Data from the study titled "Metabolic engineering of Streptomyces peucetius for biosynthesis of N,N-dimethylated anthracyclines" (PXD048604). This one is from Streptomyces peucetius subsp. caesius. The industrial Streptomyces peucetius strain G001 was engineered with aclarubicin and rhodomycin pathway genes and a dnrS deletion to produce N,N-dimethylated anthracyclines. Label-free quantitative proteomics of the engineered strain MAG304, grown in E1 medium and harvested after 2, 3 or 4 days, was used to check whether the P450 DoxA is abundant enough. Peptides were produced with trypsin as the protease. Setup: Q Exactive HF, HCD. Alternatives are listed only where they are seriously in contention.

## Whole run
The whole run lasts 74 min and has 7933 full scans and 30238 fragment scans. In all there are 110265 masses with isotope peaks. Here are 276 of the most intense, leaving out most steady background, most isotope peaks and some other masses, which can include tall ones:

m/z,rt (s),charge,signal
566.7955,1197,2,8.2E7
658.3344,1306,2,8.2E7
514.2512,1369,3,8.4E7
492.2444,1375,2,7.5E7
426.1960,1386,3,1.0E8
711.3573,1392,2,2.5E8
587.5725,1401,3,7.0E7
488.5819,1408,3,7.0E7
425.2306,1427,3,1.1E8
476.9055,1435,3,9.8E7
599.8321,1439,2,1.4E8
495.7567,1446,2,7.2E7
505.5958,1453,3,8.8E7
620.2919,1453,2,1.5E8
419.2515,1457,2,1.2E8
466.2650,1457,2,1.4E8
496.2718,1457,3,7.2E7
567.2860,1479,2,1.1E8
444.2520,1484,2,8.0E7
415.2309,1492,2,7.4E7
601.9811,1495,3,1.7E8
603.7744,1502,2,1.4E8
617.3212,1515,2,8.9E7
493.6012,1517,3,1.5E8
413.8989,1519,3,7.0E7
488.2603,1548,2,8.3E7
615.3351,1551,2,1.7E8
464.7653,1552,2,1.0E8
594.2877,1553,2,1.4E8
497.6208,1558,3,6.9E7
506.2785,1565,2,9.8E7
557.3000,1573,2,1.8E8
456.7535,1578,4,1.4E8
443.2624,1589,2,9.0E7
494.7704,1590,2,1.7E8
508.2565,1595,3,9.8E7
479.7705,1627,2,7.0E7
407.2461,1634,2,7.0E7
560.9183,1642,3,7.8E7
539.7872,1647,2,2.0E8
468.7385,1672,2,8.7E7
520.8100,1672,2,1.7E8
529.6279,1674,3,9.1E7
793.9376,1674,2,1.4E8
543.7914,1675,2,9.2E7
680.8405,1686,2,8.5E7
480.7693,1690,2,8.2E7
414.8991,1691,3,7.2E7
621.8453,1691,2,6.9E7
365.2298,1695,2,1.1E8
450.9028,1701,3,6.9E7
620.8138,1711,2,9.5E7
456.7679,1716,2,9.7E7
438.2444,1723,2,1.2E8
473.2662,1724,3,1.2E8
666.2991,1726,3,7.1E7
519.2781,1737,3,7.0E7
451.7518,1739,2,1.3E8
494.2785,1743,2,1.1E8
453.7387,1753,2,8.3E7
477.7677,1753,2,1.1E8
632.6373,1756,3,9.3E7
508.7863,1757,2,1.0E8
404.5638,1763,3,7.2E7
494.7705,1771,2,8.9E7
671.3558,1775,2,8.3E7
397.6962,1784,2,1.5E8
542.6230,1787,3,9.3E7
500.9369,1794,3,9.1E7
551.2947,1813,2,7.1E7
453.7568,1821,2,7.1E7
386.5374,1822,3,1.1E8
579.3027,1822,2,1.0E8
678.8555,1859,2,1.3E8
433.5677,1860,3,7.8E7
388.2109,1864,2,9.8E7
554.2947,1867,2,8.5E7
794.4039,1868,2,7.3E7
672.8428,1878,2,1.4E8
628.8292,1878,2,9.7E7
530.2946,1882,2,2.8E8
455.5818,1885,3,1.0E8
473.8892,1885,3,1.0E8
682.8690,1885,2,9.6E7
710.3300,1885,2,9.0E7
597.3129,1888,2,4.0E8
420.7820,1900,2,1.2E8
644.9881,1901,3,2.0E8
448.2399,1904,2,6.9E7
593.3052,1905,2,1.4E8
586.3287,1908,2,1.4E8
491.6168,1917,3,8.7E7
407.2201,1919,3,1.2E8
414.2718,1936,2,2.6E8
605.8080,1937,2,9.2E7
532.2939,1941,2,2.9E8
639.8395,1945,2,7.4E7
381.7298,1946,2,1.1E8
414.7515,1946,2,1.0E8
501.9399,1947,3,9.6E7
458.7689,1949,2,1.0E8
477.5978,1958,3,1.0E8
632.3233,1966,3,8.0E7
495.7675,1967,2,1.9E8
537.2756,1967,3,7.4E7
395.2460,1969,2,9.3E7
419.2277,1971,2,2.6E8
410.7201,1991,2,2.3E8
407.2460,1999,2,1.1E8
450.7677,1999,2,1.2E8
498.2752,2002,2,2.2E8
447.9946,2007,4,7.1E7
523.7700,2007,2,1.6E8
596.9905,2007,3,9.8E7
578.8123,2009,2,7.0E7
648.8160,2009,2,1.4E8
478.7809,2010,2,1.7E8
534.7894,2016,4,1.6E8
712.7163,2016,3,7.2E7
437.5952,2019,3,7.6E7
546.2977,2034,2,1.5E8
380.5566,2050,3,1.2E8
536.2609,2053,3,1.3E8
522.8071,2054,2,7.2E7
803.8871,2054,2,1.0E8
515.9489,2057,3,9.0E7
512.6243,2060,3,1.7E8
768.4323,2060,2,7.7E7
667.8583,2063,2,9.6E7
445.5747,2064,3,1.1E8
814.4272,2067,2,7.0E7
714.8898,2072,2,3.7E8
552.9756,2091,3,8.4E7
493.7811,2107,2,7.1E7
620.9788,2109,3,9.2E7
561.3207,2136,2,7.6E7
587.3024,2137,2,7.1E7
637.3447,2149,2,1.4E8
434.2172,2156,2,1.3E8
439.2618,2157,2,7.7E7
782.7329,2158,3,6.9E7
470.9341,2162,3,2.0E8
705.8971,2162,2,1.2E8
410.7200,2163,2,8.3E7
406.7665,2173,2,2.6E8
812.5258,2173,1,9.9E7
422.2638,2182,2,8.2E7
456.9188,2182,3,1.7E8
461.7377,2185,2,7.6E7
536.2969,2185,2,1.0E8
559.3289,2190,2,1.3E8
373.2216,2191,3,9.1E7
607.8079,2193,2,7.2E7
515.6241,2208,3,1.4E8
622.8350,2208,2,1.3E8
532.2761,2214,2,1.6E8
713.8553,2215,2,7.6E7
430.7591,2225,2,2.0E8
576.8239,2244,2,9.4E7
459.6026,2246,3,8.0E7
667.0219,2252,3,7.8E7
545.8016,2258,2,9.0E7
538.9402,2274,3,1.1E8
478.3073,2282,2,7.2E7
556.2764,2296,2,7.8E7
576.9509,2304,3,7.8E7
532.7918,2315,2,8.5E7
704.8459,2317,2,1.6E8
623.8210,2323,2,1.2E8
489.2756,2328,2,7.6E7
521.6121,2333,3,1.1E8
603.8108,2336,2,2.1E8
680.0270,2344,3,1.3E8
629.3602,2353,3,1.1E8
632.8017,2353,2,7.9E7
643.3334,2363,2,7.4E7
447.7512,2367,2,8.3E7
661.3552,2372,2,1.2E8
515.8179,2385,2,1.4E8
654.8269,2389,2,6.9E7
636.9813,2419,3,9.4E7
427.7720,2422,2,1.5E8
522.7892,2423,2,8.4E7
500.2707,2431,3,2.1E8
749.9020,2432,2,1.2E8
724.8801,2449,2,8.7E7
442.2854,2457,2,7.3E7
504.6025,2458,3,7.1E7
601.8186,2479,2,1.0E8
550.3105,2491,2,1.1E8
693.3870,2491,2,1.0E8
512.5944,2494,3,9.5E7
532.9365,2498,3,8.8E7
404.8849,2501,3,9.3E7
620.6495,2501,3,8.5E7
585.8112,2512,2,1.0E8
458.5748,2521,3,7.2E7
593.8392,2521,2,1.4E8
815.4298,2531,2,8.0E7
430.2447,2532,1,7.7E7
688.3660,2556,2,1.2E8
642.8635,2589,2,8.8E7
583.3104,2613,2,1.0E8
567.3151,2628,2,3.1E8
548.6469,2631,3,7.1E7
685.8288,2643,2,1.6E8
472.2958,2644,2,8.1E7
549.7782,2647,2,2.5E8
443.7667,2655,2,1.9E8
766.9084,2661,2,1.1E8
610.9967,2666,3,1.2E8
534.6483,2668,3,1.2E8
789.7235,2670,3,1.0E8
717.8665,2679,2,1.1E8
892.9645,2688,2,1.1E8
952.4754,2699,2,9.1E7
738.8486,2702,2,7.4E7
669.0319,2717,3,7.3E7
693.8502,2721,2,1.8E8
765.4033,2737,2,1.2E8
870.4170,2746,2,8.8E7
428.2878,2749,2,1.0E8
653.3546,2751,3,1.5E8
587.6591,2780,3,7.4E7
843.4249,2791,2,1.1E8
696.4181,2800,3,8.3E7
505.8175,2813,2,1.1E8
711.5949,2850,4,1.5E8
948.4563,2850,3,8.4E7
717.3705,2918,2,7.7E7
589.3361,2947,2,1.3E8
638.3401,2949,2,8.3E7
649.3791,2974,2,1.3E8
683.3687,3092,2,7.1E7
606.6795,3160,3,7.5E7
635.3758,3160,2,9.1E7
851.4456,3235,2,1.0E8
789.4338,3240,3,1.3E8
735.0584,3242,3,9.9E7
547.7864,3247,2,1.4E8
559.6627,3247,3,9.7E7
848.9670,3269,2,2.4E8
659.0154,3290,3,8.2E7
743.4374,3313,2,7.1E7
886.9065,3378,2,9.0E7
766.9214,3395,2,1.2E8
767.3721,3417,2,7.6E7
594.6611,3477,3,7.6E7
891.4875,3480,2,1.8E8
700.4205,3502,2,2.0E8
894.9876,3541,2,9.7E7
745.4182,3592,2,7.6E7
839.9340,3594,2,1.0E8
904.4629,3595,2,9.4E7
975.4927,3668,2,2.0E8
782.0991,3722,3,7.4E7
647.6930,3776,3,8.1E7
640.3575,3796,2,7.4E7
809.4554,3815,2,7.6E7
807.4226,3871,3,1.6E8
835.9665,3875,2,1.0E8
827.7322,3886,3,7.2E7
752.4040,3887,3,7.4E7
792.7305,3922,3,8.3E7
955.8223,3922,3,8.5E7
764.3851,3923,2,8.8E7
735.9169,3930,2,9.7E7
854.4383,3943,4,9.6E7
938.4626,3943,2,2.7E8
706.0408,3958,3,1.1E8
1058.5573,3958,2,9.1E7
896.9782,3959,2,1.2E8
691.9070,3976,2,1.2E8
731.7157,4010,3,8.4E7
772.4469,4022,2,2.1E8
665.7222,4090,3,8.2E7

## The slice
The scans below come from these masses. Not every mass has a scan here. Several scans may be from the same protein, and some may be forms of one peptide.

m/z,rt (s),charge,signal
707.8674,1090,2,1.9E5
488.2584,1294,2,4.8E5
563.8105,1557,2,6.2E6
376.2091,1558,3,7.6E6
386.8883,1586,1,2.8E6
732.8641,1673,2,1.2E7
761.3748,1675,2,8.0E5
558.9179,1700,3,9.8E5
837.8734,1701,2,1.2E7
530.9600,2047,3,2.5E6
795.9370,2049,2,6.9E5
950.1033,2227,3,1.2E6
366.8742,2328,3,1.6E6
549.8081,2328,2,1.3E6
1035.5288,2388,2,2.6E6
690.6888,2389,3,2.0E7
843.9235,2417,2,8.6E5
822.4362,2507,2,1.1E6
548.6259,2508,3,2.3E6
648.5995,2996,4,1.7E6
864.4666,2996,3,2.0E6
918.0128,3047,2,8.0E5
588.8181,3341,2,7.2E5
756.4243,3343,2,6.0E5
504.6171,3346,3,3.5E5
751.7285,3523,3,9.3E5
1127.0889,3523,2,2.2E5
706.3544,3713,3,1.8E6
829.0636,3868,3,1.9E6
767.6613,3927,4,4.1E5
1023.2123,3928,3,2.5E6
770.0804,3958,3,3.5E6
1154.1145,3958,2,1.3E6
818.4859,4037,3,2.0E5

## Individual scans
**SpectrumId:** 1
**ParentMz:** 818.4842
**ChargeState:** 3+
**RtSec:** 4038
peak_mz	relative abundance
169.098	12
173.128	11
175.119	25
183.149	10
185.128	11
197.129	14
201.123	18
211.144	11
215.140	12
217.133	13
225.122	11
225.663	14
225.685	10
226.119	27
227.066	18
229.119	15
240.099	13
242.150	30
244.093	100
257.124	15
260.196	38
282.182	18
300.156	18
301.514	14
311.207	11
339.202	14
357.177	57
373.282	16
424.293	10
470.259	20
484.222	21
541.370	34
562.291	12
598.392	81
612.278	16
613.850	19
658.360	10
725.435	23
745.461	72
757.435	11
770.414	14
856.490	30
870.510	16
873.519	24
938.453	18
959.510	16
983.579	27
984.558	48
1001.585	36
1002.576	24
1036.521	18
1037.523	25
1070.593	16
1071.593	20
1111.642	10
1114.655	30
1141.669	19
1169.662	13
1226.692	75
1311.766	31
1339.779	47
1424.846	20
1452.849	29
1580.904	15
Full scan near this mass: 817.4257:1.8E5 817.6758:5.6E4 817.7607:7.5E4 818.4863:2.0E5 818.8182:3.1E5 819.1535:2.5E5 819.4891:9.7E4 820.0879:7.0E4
Fragment annotation: b2 244.09, y6 598.39, b11 1226.69, y7 745.46, b3 357.18, y9-NH3 984.56, b12 1339.78, y2 260.20, y9 1001.59, y5 541.37, y8-NH3 856.49, int QL 242.15, y10 1114.66, b13 1452.85, int GPA 226.12, y18-H2O++ 983.58, y8 873.52, b6 725.44, b9 isotope 1071.59, b4 470.26, a10 1141.67, b11++ 613.85, int TV 201.12, int PAL 282.18, b2-NH3 227.07, y3 373.28, b9 1070.59, b14 1580.90, int QQ 257.12, int GPAL 339.20, b10 1169.66, int PA 169.10, int AL 185.13, int TV-CO 173.13
Top hit: DQLLVRPFTVGLLQQFGPALLK
Reliability: confident, 99%

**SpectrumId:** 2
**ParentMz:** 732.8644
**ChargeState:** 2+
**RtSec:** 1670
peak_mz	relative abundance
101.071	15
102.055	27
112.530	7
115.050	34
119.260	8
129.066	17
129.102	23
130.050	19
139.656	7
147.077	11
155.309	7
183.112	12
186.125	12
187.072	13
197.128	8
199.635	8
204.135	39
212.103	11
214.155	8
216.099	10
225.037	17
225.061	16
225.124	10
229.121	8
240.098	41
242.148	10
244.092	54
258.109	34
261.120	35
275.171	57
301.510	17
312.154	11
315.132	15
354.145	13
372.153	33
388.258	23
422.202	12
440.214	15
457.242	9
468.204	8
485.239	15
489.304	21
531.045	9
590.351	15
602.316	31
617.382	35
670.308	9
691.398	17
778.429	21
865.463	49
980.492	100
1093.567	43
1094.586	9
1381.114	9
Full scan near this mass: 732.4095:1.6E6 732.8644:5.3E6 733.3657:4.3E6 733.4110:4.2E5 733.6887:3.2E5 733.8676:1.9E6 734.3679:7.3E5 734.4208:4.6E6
Fragment annotation: y10 980.49, y3 275.17, b3 244.09, y9 865.46, y11 1093.57, int EQ-H2O 240.10, y2 204.14, b2 115.05, int EQ 258.11, b4 372.15, y12-H2O++ 602.32, immonium E 102.06, y1-H2O 129.10, y4 388.26, y5 489.30, y8 778.43, y7 691.40, int AG 129.07, y6 590.35, immonium Q 101.07, int GEQ 315.13, b5 485.24, int GE 187.07, b4-H2O 354.15, y2-H2O 186.13, a3 216.10, a5 457.24, b5-NH3 468.20, int LD 229.12
Top hit: GGEQLDSSTTTLAGK
Reliability: confident, 99%

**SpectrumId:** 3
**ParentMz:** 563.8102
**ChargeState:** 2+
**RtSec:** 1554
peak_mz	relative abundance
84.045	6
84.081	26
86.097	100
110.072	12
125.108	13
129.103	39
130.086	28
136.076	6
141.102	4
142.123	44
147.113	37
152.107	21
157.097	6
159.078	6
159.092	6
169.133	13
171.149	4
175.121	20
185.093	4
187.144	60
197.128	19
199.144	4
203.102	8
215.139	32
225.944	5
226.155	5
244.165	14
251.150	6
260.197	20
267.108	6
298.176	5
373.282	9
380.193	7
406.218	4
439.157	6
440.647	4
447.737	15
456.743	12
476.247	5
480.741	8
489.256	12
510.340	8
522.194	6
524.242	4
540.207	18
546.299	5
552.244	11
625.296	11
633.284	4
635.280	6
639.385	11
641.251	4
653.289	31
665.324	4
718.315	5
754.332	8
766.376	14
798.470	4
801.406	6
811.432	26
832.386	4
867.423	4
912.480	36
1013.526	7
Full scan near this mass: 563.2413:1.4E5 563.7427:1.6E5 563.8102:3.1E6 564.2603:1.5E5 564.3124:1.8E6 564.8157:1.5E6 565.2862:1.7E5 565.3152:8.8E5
Fragment annotation: immonium L/I 86.10, a2 187.14, y1-H2O 129.10, y1 147.11, y8 912.48, b2 215.14, y1-NH3 130.09, immonium K-NH3 84.08, y7 811.43, y2 260.20, b2-H2O 197.13, y8-H2O++ 447.74, immonium H 110.07, y8++ 456.74, y5 639.39, y3 373.28, y4 510.34, b7 754.33, int TT 203.10, y9 1013.53, int EHI 380.19, int GDEH 439.16, immonium E-H2O 84.05, int EH 267.11, int HI 251.15, int TG 159.08, b3-H2O 298.18, b8 867.42, y7++ 406.22, int TT-H2O 185.09
Top hit: LTTGDEHIIK
Reliability: confident, 99%

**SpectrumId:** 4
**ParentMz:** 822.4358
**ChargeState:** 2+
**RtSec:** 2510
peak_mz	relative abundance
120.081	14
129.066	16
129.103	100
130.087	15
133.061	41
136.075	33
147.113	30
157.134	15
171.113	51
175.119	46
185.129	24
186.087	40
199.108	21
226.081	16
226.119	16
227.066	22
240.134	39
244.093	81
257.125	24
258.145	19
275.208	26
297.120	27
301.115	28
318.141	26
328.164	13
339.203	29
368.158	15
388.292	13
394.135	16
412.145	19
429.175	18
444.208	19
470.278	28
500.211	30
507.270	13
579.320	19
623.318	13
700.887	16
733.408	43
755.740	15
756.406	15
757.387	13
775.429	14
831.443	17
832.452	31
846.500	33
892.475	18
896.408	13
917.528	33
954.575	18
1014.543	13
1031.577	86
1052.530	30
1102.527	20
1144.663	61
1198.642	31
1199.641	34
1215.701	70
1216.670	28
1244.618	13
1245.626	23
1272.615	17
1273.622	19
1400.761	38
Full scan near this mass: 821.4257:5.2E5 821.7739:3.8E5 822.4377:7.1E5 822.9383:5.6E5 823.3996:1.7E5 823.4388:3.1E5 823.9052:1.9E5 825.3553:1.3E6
Fragment annotation: y1-H2O 129.10, y9 1031.58, b2 244.09, y11 1215.70, y10 1144.66, y6 733.41, y13 1400.76, y8 917.53, y7 846.50, b5 500.21, y1 147.11, b3 301.12, y2 275.21, int GQA 257.13, b2-NH3 227.07, b4-NH3 412.15, b4 429.18, y13++ 700.89, b2-H2O 226.08, y1-NH3 130.09, y14-NH3++ 756.41, y9-NH3 1014.54, y3 388.29
Top hit: DQGQALNALSEEIKK
Reliability: confident, 99%

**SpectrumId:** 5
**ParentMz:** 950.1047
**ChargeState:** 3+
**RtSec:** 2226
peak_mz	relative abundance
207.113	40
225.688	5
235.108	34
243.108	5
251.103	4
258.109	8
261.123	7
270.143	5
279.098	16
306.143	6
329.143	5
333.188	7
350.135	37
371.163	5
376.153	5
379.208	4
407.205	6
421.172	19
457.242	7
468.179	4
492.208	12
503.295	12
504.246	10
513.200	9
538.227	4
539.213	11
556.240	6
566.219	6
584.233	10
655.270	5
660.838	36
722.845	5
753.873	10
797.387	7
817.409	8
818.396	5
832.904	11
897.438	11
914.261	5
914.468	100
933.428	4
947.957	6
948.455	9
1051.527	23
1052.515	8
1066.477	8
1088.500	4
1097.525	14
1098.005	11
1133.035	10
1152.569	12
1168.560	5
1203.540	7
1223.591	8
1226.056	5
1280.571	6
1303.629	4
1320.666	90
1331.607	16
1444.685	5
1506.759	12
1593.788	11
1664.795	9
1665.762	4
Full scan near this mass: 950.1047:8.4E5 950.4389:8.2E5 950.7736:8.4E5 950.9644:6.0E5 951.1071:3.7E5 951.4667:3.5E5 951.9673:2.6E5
Fragment annotation: no ion series assigned
Top hit: no reliable match

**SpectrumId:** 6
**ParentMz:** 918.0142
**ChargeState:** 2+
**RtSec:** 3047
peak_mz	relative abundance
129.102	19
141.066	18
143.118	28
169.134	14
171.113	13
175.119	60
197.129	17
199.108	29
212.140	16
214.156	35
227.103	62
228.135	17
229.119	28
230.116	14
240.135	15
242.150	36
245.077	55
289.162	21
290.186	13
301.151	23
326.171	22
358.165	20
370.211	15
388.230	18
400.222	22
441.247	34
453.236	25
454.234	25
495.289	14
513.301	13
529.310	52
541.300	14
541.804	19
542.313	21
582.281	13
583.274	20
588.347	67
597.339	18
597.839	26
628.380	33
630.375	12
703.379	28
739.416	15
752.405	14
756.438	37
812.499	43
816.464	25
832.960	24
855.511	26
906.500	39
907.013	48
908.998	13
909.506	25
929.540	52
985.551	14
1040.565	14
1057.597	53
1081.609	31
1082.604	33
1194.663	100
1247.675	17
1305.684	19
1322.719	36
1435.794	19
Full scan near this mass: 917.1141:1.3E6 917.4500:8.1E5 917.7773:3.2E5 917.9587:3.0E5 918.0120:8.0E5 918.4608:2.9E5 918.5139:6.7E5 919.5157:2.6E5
Fragment annotation: y11 1194.66, y6 588.35, y1 175.12, y10 1057.60, y10++ 529.31, y9 929.54, int LQ 242.15, y12 1322.72, int LQ-CO 214.16, y7 703.38, int LD 229.12, a2 143.12, y11++ 597.84, y8 816.46, prec-NH3++ 909.51, y16++ 832.96, int ATGA 301.15, b5 400.22, y12-NH3 1305.68, y13 1435.79, y4 388.23, int IGG 228.14, b12 1247.68, int GALQ 370.21, y10-NH3 1040.57, b6-H2O 495.29, int ATG 230.12, b6 513.30, b2 171.11, prec-H2O++ 909.00
Top hit: VATGALQHQLLDSIGGVR
Reliability: confident, 99%
Source protein: ABC transporter ATP-binding protein/permease (OGH68_30840, A0ABY6IEK2)

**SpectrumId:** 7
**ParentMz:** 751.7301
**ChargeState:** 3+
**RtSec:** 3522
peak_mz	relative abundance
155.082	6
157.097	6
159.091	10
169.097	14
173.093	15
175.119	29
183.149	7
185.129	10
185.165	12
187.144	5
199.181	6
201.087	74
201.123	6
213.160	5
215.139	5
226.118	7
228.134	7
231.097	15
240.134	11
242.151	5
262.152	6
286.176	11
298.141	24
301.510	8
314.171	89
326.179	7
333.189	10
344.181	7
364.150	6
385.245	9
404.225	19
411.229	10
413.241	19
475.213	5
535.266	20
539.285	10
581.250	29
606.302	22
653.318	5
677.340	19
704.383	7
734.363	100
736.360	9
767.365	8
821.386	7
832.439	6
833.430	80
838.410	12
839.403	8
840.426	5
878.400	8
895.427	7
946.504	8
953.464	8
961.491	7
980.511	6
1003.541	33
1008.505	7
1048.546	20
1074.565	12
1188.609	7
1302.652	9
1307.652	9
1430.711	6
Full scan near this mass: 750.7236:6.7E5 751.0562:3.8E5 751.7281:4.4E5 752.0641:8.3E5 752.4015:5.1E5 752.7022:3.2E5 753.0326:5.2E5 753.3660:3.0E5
Fragment annotation: y8 734.36, b3 314.17, y9 833.43, b2 201.09, y11 1003.54, y1 175.12, int PAE 298.14, y6 606.30, b10-NH3 1048.55, y5 535.27, y7 677.34, b4 413.24, y4 404.23, a2 173.09, int PA 169.10, int IV-CO 185.17, y12 1074.57, a3 286.18, y3 333.19, int PAELQ 539.29, y14 1302.65, a4 385.25, b13 1307.65, y10 946.50, int VGA 228.13, y13 1188.61, y20-H2O++ 961.49, y2 262.15, y15 1430.71, int VG 157.10, int LQ 242.15, int IV 213.16
Top hit: AEIVPAELQNNAGIVGAAMAASR
Reliability: confident, 99%

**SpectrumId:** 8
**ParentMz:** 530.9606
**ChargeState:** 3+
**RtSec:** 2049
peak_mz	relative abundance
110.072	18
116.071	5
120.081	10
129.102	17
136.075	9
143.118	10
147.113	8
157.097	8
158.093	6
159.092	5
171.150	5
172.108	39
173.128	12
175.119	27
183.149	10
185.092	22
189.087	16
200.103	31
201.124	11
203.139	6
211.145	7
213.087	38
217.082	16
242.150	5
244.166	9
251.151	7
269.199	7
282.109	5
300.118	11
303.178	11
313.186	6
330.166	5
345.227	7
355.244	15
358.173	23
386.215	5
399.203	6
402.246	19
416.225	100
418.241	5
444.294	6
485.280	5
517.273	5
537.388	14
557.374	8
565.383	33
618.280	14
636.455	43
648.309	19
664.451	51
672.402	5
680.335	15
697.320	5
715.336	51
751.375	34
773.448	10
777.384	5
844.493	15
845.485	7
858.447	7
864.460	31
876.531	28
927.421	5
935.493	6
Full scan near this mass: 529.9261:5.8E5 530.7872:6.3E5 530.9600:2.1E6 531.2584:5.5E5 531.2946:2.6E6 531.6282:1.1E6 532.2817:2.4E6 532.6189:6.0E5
Fragment annotation: y4 416.23, y7 715.34, b6 664.45, a6 636.46, b5 565.38, y4-NH3++ 200.10, b8 876.53, y1 175.12, y7++ 358.17, b3 355.24, y6 618.28, a5 537.39, int DPS 300.12, y1-NH3 158.09, y4-NH3 399.20, y9 927.42, int DPS-H2O 282.11, a2 171.15, y7-H2O 697.32
Top hit: VVRPLVPDPSDPSGR
Reliability: confident, 99%

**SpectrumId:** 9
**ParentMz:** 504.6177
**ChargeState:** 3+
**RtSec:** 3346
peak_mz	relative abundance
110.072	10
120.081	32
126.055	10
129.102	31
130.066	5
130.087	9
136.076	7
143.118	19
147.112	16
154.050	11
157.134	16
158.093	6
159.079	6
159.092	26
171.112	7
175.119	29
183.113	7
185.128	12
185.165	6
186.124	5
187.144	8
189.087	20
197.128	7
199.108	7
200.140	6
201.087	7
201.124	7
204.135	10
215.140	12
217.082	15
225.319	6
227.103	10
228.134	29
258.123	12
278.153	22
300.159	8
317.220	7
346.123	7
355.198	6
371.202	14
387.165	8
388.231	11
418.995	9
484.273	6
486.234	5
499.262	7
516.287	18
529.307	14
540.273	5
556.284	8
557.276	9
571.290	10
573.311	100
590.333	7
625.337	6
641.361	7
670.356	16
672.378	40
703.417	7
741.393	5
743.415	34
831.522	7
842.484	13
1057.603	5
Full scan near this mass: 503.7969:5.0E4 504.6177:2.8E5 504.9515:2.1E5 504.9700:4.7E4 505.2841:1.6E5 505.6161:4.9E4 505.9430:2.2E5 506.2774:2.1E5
Fragment annotation: y5 573.31, y6 672.38, y7 743.42, y1 175.12, int AVG 228.13, immonium W 159.09, int VA-CO 143.12, y4 516.29, b6 670.36, a2 157.13, y8 842.48, b2 185.13, int AW 258.12, y3 388.23, b5 571.29, int WAE 387.17, y5-NH3 556.28, int AE 201.09, int VA 171.11, y4-NH3 499.26, y1-NH3 158.09, int WAEV 486.23
Top hit: LAWAEVVAVGQNVR
Reliability: confident, 99%

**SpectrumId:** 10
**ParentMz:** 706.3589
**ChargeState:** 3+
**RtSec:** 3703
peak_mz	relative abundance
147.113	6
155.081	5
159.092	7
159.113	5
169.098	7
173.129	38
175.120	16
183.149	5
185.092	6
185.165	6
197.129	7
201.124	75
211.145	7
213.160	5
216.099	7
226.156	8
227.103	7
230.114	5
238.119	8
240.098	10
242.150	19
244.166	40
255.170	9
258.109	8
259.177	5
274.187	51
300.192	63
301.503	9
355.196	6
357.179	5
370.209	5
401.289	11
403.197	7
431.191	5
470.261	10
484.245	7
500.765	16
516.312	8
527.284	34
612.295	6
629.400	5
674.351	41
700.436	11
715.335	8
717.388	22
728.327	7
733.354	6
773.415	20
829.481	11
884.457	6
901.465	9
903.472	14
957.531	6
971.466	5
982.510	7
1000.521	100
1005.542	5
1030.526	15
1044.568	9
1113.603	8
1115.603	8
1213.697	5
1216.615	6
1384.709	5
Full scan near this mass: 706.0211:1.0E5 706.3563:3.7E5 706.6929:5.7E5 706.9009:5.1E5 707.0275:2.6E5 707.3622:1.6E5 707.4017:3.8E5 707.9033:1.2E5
Fragment annotation: y6 674.35, y2 244.17, y5 527.28, y7 773.42, b3 242.15, y9 1030.53, y4 470.26, b7-H2O 715.34, y2-H2O 226.16, int FPAS 403.20, y3-H2O 355.20, y1 147.11, b7 733.35, y8-NH3 884.46, int PASVEQ 612.30, y11 1216.62, y13 1384.71, int VEQ 357.18, b4 370.21, int DFPA 431.19
Top hit: GALQTDFPASVEQVFGPEPK
Reliability: confident, 99%
Likely also present: SIVLPWGTVADVR, 2+, precursor 706.90. Ions: y1 175.12, b2 201.12, y2 274.19, b3 300.19, y7 717.39, y8 903.47, y9 1000.52, y10 1113.60

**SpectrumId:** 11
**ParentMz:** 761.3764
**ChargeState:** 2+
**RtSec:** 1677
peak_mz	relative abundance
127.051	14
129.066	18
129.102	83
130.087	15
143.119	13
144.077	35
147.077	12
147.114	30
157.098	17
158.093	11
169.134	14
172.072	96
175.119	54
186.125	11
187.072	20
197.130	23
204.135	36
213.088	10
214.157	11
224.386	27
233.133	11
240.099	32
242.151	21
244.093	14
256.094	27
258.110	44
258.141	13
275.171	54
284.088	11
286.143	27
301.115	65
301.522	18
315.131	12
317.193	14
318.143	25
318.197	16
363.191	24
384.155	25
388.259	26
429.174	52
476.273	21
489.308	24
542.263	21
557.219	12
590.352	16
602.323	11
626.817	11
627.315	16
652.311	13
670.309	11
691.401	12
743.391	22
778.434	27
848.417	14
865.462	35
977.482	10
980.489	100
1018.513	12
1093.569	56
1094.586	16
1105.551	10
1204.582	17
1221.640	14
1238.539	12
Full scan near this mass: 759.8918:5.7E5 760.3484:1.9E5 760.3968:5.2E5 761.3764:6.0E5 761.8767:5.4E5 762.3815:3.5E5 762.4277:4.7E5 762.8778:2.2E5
Relative to scan 2, the neutral mass is about 57.02 Da heavier. The peaks in common include that scan's y4, y5, y6, y7, y8, y9, y10 and y11. Moved by the same mass: that scan's b2 to 172.07, b3 to 301.12, b4 to 429.17, b5 to 542.26.
Fragment annotation: y10 980.49, b2 172.07, y1-H2O 129.10, b3 301.12, y11 1093.57, y3 275.17, b4 429.17, int EQ 258.11, y2 204.14, y9 865.46, a2 144.08, int EQ-H2O 240.10, y1 147.11, y8 778.43, y4 388.26, y5 489.31, int QL 242.15, b5 542.26, int GE 187.07, int AG 129.07, y6 590.35, y1-NH3 130.09, y12 1221.64, y3-NH3 258.14, int GEQ 315.13, y7 691.40, y2-H2O 186.13, int QL-CO 214.16, y12-H2O++ 602.32
Top hit: [+57.0215]-GGEQLDSSTTTLAGK
Reliability: leaning, 75%

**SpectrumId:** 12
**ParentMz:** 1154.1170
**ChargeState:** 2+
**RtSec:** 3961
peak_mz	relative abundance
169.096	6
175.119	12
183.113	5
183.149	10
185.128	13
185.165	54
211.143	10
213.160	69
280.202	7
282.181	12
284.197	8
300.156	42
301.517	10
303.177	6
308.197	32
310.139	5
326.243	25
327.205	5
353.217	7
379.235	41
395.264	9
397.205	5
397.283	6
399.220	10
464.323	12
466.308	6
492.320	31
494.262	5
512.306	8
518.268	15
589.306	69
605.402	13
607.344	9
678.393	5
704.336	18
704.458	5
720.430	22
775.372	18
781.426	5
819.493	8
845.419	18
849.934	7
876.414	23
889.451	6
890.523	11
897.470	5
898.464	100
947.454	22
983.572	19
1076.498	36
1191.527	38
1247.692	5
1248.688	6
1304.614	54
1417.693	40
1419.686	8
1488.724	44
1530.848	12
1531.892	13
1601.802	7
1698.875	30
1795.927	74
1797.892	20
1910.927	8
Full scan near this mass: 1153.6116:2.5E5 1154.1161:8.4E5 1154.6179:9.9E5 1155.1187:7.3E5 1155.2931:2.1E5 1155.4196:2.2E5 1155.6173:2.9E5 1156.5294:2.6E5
Fragment annotation: y19++ 898.46, y19 1795.93, b2 213.16, y7 589.31, a2 185.17, y14 1304.61, y16 1488.72, int LAD 300.16, int PPIA 379.24, y15 1417.69, y13 1191.53, y12 1076.50, int PPI 308.20, int PPIAI 492.32, y18 1698.88, b3 326.24, y10 876.41, y11 947.45, y9 775.37, y8 704.34, y6 518.27, int PPIAIL 605.40, int LA 185.13, int PIA 282.18, y1 175.12, b9 890.52, int PI-CO 183.15, int PI 211.14, int PIAI 395.26, y20 1910.93, b5 512.31, int VLA 284.20, b8 819.49, y18++ 849.93, y17 1601.80, b4 397.28, y3 303.18, y19-H2O++ 889.45, int LADP 397.21, int DPP 310.14
Top hit: LVLADPPIAILDEATADAGSAGAR
Reliability: confident, 99%
Source protein: ABC transporter ATP-binding protein/permease (OGH68_30840, A0ABY6IEK2)

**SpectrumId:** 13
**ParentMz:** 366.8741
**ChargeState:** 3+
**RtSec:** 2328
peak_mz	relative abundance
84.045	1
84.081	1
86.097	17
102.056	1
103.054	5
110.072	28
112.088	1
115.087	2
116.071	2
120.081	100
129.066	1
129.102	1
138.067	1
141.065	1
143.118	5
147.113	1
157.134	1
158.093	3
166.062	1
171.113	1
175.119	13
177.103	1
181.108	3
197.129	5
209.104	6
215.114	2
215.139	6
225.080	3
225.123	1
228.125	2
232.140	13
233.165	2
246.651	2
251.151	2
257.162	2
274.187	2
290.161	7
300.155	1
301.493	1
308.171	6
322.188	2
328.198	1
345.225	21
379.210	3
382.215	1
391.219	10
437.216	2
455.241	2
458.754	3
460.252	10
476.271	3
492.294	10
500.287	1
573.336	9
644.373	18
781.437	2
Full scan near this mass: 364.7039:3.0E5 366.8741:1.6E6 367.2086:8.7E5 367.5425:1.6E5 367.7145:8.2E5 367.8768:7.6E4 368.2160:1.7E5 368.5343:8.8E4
Fragment annotation: immonium F 120.08, immonium H 110.07, y3 345.23, y6 644.37, immonium L/I 86.10, y1 175.12, y7++ 391.22, y4 460.25, y5 573.34, int GLH 308.17, int HA 209.10, int GL-CO 143.12, int GLHA 379.21, y1-NH3 158.09, y9++ 476.27, int HA-CO 181.11, y2-NH3 257.16, y2 274.19, y7 781.44, b4 455.24, b4++ 228.13, int LH 251.15, int LHA 322.19, int HAID 437.22, immonium R-NH3 112.09, int GL 171.11, int AID 300.16, a2 177.10, y3-NH3 328.20, y7-H2O++ 382.22
Top hit: FGLHAIDAVR
Reliability: confident, 99%
Source protein: Pyrophosphate--fructose 6-phosphate 1-phosphotransferase (pfp, A0ABY6I438)

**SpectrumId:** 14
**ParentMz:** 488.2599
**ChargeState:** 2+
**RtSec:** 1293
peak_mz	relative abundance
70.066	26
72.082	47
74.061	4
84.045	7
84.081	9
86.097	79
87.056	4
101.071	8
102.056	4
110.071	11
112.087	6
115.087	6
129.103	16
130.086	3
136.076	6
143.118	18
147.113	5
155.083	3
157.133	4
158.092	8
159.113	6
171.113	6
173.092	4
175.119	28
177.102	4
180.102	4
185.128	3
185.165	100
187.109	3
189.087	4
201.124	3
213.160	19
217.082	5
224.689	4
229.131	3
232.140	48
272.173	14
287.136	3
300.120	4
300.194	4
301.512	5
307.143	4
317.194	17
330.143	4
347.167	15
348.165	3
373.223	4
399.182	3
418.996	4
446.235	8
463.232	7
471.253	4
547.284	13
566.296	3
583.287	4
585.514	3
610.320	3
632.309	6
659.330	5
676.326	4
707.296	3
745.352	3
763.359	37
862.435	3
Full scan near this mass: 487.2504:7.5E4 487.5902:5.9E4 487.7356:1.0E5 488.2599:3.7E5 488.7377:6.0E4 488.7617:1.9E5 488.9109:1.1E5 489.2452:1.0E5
Fragment annotation: a2 185.17, immonium L/I 86.10, y2 232.14, immonium V 72.08, y7 763.36, y1 175.12, b2 213.16, y3 347.17, y5 547.28, y4 446.24, y1-NH3 158.09, immonium E-H2O 84.05, int VS-CO 159.11, immonium R-NH3 112.09, int SE 217.08, int SE-CO 189.09, y6 676.33, immonium E 102.06, immonium T 74.06, y3-NH3 330.14, b3 300.19, y7-H2O 745.35, int TV 201.12, int VS 187.11, y8 862.44
Top hit: LVSETVDGR
Reliability: confident, 99%
Source protein: DUF6531 domain-containing protein (OGH68_15440, A0ABY6I6W5)

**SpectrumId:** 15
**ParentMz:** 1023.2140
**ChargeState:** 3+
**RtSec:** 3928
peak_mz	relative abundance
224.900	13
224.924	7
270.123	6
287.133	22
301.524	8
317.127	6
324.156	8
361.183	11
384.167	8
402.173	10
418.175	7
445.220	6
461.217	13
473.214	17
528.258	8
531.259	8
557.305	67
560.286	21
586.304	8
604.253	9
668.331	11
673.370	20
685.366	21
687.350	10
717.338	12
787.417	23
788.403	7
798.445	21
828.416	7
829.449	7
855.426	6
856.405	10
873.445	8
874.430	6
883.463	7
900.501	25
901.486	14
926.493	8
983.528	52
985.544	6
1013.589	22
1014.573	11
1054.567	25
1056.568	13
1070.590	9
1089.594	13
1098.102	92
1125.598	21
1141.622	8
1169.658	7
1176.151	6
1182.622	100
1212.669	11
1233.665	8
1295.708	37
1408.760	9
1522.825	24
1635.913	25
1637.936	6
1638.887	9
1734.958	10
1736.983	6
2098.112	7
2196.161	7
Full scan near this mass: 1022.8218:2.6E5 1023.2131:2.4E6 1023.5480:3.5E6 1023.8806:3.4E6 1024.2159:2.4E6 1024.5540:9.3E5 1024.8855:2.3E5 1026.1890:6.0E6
Fragment annotation: y12 1182.62, y21++ 1098.10, y5 557.31, y9 983.53, y13 1295.71, y10 1054.57, y16 1635.91, y15 1522.83, int TNA 287.13, y6 685.37, y11 1125.60, y7 798.45, int PPEHV 560.29, int PPEHVL 673.37, b4 473.21, int PPEH 461.22, y21-NH3++ 1089.59, b6 717.34, y3 361.18, y6-NH3 668.33, b3 402.17, y17 1734.96, b8-NH3 856.41, b5 604.25, b3-H2O 384.17, int PPE 324.16, y8 926.49, y20 2098.11, int TNAM 418.18, y23++ 1176.15, b8-H2O 855.43, b2-H2O 270.12, int NAM 317.13, a4 445.22
Top hit: WTNAMLGVPPEHVLNLIGAAGQLQPVADR
Reliability: confident, 99%

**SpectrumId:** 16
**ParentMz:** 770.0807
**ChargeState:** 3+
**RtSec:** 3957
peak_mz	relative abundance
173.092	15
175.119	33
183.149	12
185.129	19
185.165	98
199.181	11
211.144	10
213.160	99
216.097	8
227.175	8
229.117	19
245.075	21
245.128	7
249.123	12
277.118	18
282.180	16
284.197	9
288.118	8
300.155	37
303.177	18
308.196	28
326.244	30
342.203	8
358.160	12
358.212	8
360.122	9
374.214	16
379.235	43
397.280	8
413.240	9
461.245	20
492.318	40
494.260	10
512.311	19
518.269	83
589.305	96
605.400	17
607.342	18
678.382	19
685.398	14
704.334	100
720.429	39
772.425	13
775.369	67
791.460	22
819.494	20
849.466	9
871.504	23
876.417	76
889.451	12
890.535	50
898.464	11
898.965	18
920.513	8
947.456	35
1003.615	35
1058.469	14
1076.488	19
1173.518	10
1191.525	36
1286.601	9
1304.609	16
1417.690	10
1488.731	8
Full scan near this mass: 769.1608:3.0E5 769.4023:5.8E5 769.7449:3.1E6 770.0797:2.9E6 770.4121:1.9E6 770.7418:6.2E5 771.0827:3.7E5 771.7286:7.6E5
Fragment annotation: y8 704.33, b2 213.16, a2 185.17, y7 589.31, y6 518.27, y10 876.42, y9 775.37, b9 890.54, int PPIA 379.24, int PPIAI 492.32, int LAD 300.16, y13 1191.53, b10 1003.62, y11 947.46, y1 175.12, b3 326.24, int PPI 308.20, int DE 245.08, b8 819.49, y5 461.25, b5 512.31, y12 1076.49, int LD 229.12, int LA 185.13, y3 303.18, y19++ isotope 898.97, int PPIAIL 605.40, y4 374.21, int PIA 282.18, y14 1304.61, int AT 173.09, int PI-CO 183.15, int LDE 358.16, y19-H2O++ 889.45, y19++ 898.46, int IL-CO 199.18, y13-H2O 1173.52, int PI 211.14, y15 1417.69, int AILD 413.24, y14-H2O 1286.60, int VLA 284.20, int ILD 342.20, int AGS 216.10, int TAD 288.12, int IL 227.18, y16 1488.73, b4 397.28
Top hit: LVLADPPIAILDEATADAGSAGAR with an M+1 precursor
Reliability: confident, 99%
Source protein: ABC transporter ATP-binding protein/permease (OGH68_30840, A0ABY6IEK2)

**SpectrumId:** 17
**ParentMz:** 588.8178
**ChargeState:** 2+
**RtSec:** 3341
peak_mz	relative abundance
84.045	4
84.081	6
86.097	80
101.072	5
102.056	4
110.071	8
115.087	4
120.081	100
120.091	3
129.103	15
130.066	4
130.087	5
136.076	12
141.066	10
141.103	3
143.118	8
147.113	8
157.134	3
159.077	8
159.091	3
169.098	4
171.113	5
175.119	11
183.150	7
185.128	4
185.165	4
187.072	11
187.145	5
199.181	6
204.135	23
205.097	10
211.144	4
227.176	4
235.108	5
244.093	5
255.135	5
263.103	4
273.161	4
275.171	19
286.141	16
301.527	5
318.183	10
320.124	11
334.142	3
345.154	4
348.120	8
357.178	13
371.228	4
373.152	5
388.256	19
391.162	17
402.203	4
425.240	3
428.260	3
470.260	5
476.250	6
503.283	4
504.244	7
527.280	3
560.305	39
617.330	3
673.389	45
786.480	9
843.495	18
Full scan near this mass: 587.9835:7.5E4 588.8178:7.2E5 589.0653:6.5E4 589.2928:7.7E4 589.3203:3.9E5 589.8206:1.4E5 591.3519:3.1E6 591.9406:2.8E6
Fragment annotation: immonium F 120.08, immonium L/I 86.10, y7 673.39, y6 560.31, y2 204.14, y3 275.17, y4 388.26, y9 843.50, b4 391.16, int IGD 286.14, y1-H2O 129.10, int GDLA 357.18, b2 187.07, int DFG 320.12, int FGI 318.18, int FG 205.10, y8 786.48, int GI-CO 143.12, a2 159.08, y1 147.11, b5 504.24, immonium K-NH3 84.08, a5 476.25, int II-CO 199.18, b4-H2O 373.15, y1-NH3 130.09, int GI 171.11, int DF-CO 235.11, int DF 263.10, y5 503.28, y4-NH3 371.23, int II 227.18, int LA 185.13, b3 334.14, int LA-CO 157.13, b6 617.33
Top hit: ADFGIIGDLAGK
Reliability: confident, 99%
Source protein: DUF6531 domain-containing protein (OGH68_15440, A0ABY6I6W5)

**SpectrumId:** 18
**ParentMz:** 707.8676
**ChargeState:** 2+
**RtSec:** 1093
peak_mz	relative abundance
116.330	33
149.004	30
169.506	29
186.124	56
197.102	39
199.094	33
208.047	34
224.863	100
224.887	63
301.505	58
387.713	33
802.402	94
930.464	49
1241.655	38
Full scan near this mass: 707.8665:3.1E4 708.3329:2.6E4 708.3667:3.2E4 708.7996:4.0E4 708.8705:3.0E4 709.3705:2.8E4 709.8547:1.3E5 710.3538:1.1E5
Fragment annotation: y8 802.40, b2 186.12, y10 930.46
Top hit: GKVAEGAPTAEGTAR
Reliability: tentative, 60%

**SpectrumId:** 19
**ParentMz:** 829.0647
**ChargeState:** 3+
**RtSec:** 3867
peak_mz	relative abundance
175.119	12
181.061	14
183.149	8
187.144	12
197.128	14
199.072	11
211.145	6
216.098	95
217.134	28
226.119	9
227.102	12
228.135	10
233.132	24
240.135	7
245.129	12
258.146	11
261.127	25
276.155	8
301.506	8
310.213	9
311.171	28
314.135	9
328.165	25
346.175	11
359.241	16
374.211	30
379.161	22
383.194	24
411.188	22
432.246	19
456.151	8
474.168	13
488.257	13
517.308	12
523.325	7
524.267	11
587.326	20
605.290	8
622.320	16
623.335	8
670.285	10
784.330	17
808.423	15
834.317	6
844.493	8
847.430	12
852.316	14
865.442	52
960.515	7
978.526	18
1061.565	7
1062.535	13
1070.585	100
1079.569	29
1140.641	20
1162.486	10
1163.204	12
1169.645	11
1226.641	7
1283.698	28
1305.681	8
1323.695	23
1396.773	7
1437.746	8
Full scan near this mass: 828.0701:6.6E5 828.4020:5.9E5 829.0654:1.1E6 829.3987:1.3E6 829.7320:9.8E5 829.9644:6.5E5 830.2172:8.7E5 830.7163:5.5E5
Fragment annotation: no ion series assigned
Top hit: no confident match

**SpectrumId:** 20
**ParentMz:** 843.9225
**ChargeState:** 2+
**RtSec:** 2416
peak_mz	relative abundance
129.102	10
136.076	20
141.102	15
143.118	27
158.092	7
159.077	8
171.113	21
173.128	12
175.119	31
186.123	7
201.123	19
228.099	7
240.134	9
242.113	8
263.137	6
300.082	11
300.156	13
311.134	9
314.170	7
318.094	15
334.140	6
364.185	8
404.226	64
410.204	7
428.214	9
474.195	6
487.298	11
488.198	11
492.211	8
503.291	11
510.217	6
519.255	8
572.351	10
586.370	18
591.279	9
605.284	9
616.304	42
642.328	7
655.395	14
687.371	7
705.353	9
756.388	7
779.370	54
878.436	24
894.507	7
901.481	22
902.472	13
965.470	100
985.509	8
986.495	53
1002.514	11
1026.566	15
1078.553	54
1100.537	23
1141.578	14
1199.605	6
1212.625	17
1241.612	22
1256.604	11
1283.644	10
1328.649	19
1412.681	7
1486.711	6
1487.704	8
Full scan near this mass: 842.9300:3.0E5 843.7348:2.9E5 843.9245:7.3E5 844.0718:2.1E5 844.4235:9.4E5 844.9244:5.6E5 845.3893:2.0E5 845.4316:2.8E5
Fragment annotation: y9 965.47, y4 404.23, y7 779.37, y10 1078.55, y6 616.30, y1 175.12, y8 878.44, y11 1241.61, immonium Y 136.08, b2 201.12, y12 1328.65, a2 173.13, b3-H2O 240.13, b5-H2O 428.21, b6-H2O 591.28, int SYI 364.19, y5 519.26, y14 isotope 1487.70, int TG 159.08, y1-NH3 158.09, y13-NH3 1412.68, int VY 263.14, y14 1486.71
Top hit: VTGTSYISVYPDGTAR
Reliability: confident, 99%

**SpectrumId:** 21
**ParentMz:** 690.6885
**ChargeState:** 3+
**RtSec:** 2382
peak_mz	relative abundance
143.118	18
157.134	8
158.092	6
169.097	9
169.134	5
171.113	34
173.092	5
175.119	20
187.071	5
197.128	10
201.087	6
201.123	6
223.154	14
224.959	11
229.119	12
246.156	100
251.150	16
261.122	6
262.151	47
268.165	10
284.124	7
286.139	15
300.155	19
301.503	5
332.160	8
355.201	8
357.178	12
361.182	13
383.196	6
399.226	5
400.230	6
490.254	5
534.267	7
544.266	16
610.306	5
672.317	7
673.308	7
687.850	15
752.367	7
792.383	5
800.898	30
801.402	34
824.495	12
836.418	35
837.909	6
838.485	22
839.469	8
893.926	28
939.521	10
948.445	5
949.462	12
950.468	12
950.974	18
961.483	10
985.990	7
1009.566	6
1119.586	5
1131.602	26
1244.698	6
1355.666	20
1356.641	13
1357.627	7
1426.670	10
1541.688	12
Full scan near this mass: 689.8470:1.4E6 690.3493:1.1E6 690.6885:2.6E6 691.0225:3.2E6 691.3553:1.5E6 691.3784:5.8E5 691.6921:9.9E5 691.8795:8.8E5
Fragment annotation: y2 246.16, y16++ 836.42, y15++ isotope 801.40, b2 171.11, y15++ 800.90, y17++ 893.93, y1 175.12, int AID 300.16, y18++ isotope 950.97, a2 143.12, int EGV 286.14, y13++ 687.85, y3 361.18, y18++ 950.47, y6-NH3 672.32, int DAP 284.12, y19++ 985.99, y14++ 752.37, y1-NH3 158.09, y15-NH3++ 792.38, b4 399.23
Top hit: VAIDAPEGVTVETVGRDDAR
Reliability: confident, 99%

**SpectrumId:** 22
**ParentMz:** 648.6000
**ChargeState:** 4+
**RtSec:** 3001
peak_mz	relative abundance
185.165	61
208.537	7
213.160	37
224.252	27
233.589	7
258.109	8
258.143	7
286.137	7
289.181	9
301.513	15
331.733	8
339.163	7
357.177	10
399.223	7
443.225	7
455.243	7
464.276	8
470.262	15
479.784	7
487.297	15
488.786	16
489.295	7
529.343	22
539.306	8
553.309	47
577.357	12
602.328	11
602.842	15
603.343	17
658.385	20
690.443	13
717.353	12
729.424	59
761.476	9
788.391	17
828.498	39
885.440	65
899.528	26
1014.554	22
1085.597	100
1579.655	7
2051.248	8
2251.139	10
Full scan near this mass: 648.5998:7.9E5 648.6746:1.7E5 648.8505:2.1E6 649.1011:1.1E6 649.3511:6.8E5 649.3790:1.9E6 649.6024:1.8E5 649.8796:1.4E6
Fragment annotation: y8 885.44, b10++ 553.31, b11++ isotope 603.34, y7 788.39, b9++ 488.79, b11++ 602.84, y4 487.30, b6 690.44, y6 717.35, b5 577.36, y5 602.33, int DLQ 357.18, b7 761.48, b5++ 289.18, b4 464.28, b9-H2O++ 479.78, y8++ 443.23
Top hit: RVAHLIATNEVLQNFPADDLQAR
Reliability: confident, 99%
Likely also present: VIADAVAEGLIAR, 2+, precursor 649.38. Ions: b2 213.16, b4 399.22, b5 470.26, y5 529.34, y6 658.39, y7 729.42, y8 828.50, y9 899.53, y10 1014.55, y11 1085.60

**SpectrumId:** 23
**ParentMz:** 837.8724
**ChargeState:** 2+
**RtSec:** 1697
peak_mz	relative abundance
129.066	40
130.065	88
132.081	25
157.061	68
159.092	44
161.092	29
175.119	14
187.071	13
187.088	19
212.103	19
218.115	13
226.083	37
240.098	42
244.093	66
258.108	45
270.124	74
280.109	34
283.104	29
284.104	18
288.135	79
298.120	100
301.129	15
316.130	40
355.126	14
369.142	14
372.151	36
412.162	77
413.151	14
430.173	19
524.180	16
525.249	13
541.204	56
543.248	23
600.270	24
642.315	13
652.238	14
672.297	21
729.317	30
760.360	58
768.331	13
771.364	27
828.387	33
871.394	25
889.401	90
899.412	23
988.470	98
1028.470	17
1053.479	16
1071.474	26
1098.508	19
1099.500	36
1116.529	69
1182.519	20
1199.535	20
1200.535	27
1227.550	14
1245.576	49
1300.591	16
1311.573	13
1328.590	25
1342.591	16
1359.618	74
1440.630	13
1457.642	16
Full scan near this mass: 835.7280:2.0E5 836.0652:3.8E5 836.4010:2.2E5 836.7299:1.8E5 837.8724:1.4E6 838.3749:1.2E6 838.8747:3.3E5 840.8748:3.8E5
Fragment annotation: b2-H2O 298.12, y9 988.47, y8 889.40, a2 288.14, b3-H2O 412.16, y12 1359.62, y10 1116.53, int NE 244.09, y7 760.36, b4-H2O 541.20, y11 1245.58, int EQ 258.11, immonium W 159.09, int EQ-H2O 240.10, int GA 129.07, b2 316.13, int NE-H2O 226.08, int NEQ 372.15, y10-NH3 1099.50, b11++ 729.32, y2 161.09, b9 1200.54, y8-H2O 871.39, b10 1328.59, b9-H2O 1182.52, b3 430.17, y10-H2O 1098.51, y12-NH3 1342.59, b8-H2O 1053.48, b11 1457.64, a10 1300.59, int WN 301.13, b3-NH3 413.15, y11-H2O 1227.55, y3 218.12, int EG 187.07, b6-H2O 768.33, b10-NH3 1311.57
Top hit: EWNEQVEREQEGAA
Reliability: confident, 99%

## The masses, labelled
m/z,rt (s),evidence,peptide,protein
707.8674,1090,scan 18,GKVAEGAPTAEGTAR (uncertain),-
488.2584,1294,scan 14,LVSETVDGR,DUF6531 domain-containing protein (A0ABY6I6W5)
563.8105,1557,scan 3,LTTGDEHIIK,-
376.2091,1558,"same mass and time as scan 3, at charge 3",LTTGDEHIIK,-
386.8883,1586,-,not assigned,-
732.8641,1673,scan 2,GGEQLDSSTTTLAGK,-
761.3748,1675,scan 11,[+57.0215]-GGEQLDSSTTTLAGK (uncertain),-
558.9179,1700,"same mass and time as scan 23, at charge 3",EWNEQVEREQEGAA,-
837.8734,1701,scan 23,EWNEQVEREQEGAA,-
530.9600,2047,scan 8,VVRPLVPDPSDPSGR,-
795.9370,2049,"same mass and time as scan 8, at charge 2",VVRPLVPDPSDPSGR,-
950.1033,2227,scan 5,not assigned,-
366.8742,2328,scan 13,FGLHAIDAVR,pfp
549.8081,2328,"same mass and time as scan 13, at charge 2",FGLHAIDAVR,pfp
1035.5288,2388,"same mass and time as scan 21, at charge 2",VAIDAPEGVTVETVGRDDAR,-
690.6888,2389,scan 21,VAIDAPEGVTVETVGRDDAR,-
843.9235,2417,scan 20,VTGTSYISVYPDGTAR,-
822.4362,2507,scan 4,DQGQALNALSEEIKK,-
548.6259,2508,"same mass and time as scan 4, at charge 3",DQGQALNALSEEIKK,-
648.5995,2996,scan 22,RVAHLIATNEVLQNFPADDLQAR,-
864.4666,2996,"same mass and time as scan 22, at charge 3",RVAHLIATNEVLQNFPADDLQAR,-
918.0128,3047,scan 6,VATGALQHQLLDSIGGVR,ABC transporter ATP-binding protein/permease (A0ABY6IEK2)
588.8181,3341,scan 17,ADFGIIGDLAGK,DUF6531 domain-containing protein (A0ABY6I6W5)
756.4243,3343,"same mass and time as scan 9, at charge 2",LAWAEVVAVGQNVR,-
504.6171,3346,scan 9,LAWAEVVAVGQNVR,-
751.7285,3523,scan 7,AEIVPAELQNNAGIVGAAMAASR,-
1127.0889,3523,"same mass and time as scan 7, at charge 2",AEIVPAELQNNAGIVGAAMAASR,-
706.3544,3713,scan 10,GALQTDFPASVEQVFGPEPK,-
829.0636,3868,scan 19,not assigned,-
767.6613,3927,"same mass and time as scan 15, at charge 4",WTNAMLGVPPEHVLNLIGAAGQLQPVADR,-
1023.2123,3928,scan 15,WTNAMLGVPPEHVLNLIGAAGQLQPVADR,-
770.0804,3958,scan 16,LVLADPPIAILDEATADAGSAGAR with an M+1 precursor,ABC transporter ATP-binding protein/permease (A0ABY6IEK2)
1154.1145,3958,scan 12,LVLADPPIAILDEATADAGSAGAR,ABC transporter ATP-binding protein/permease (A0ABY6IEK2)
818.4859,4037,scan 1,DQLLVRPFTVGLLQQFGPALLK,-

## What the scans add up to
- Scans 6, 12 and 16: 2 peptides of ABC transporter ATP-binding protein/permease (OGH68_30840, A0ABY6IEK2). These scans cover residues 208-225 and 501-524 of its 613 residues.
- Scans 14 and 17: 2 peptides of DUF6531 domain-containing protein (OGH68_15440, A0ABY6I6W5). These scans cover residues 2-13 and 1026-1034 of its 1584 residues.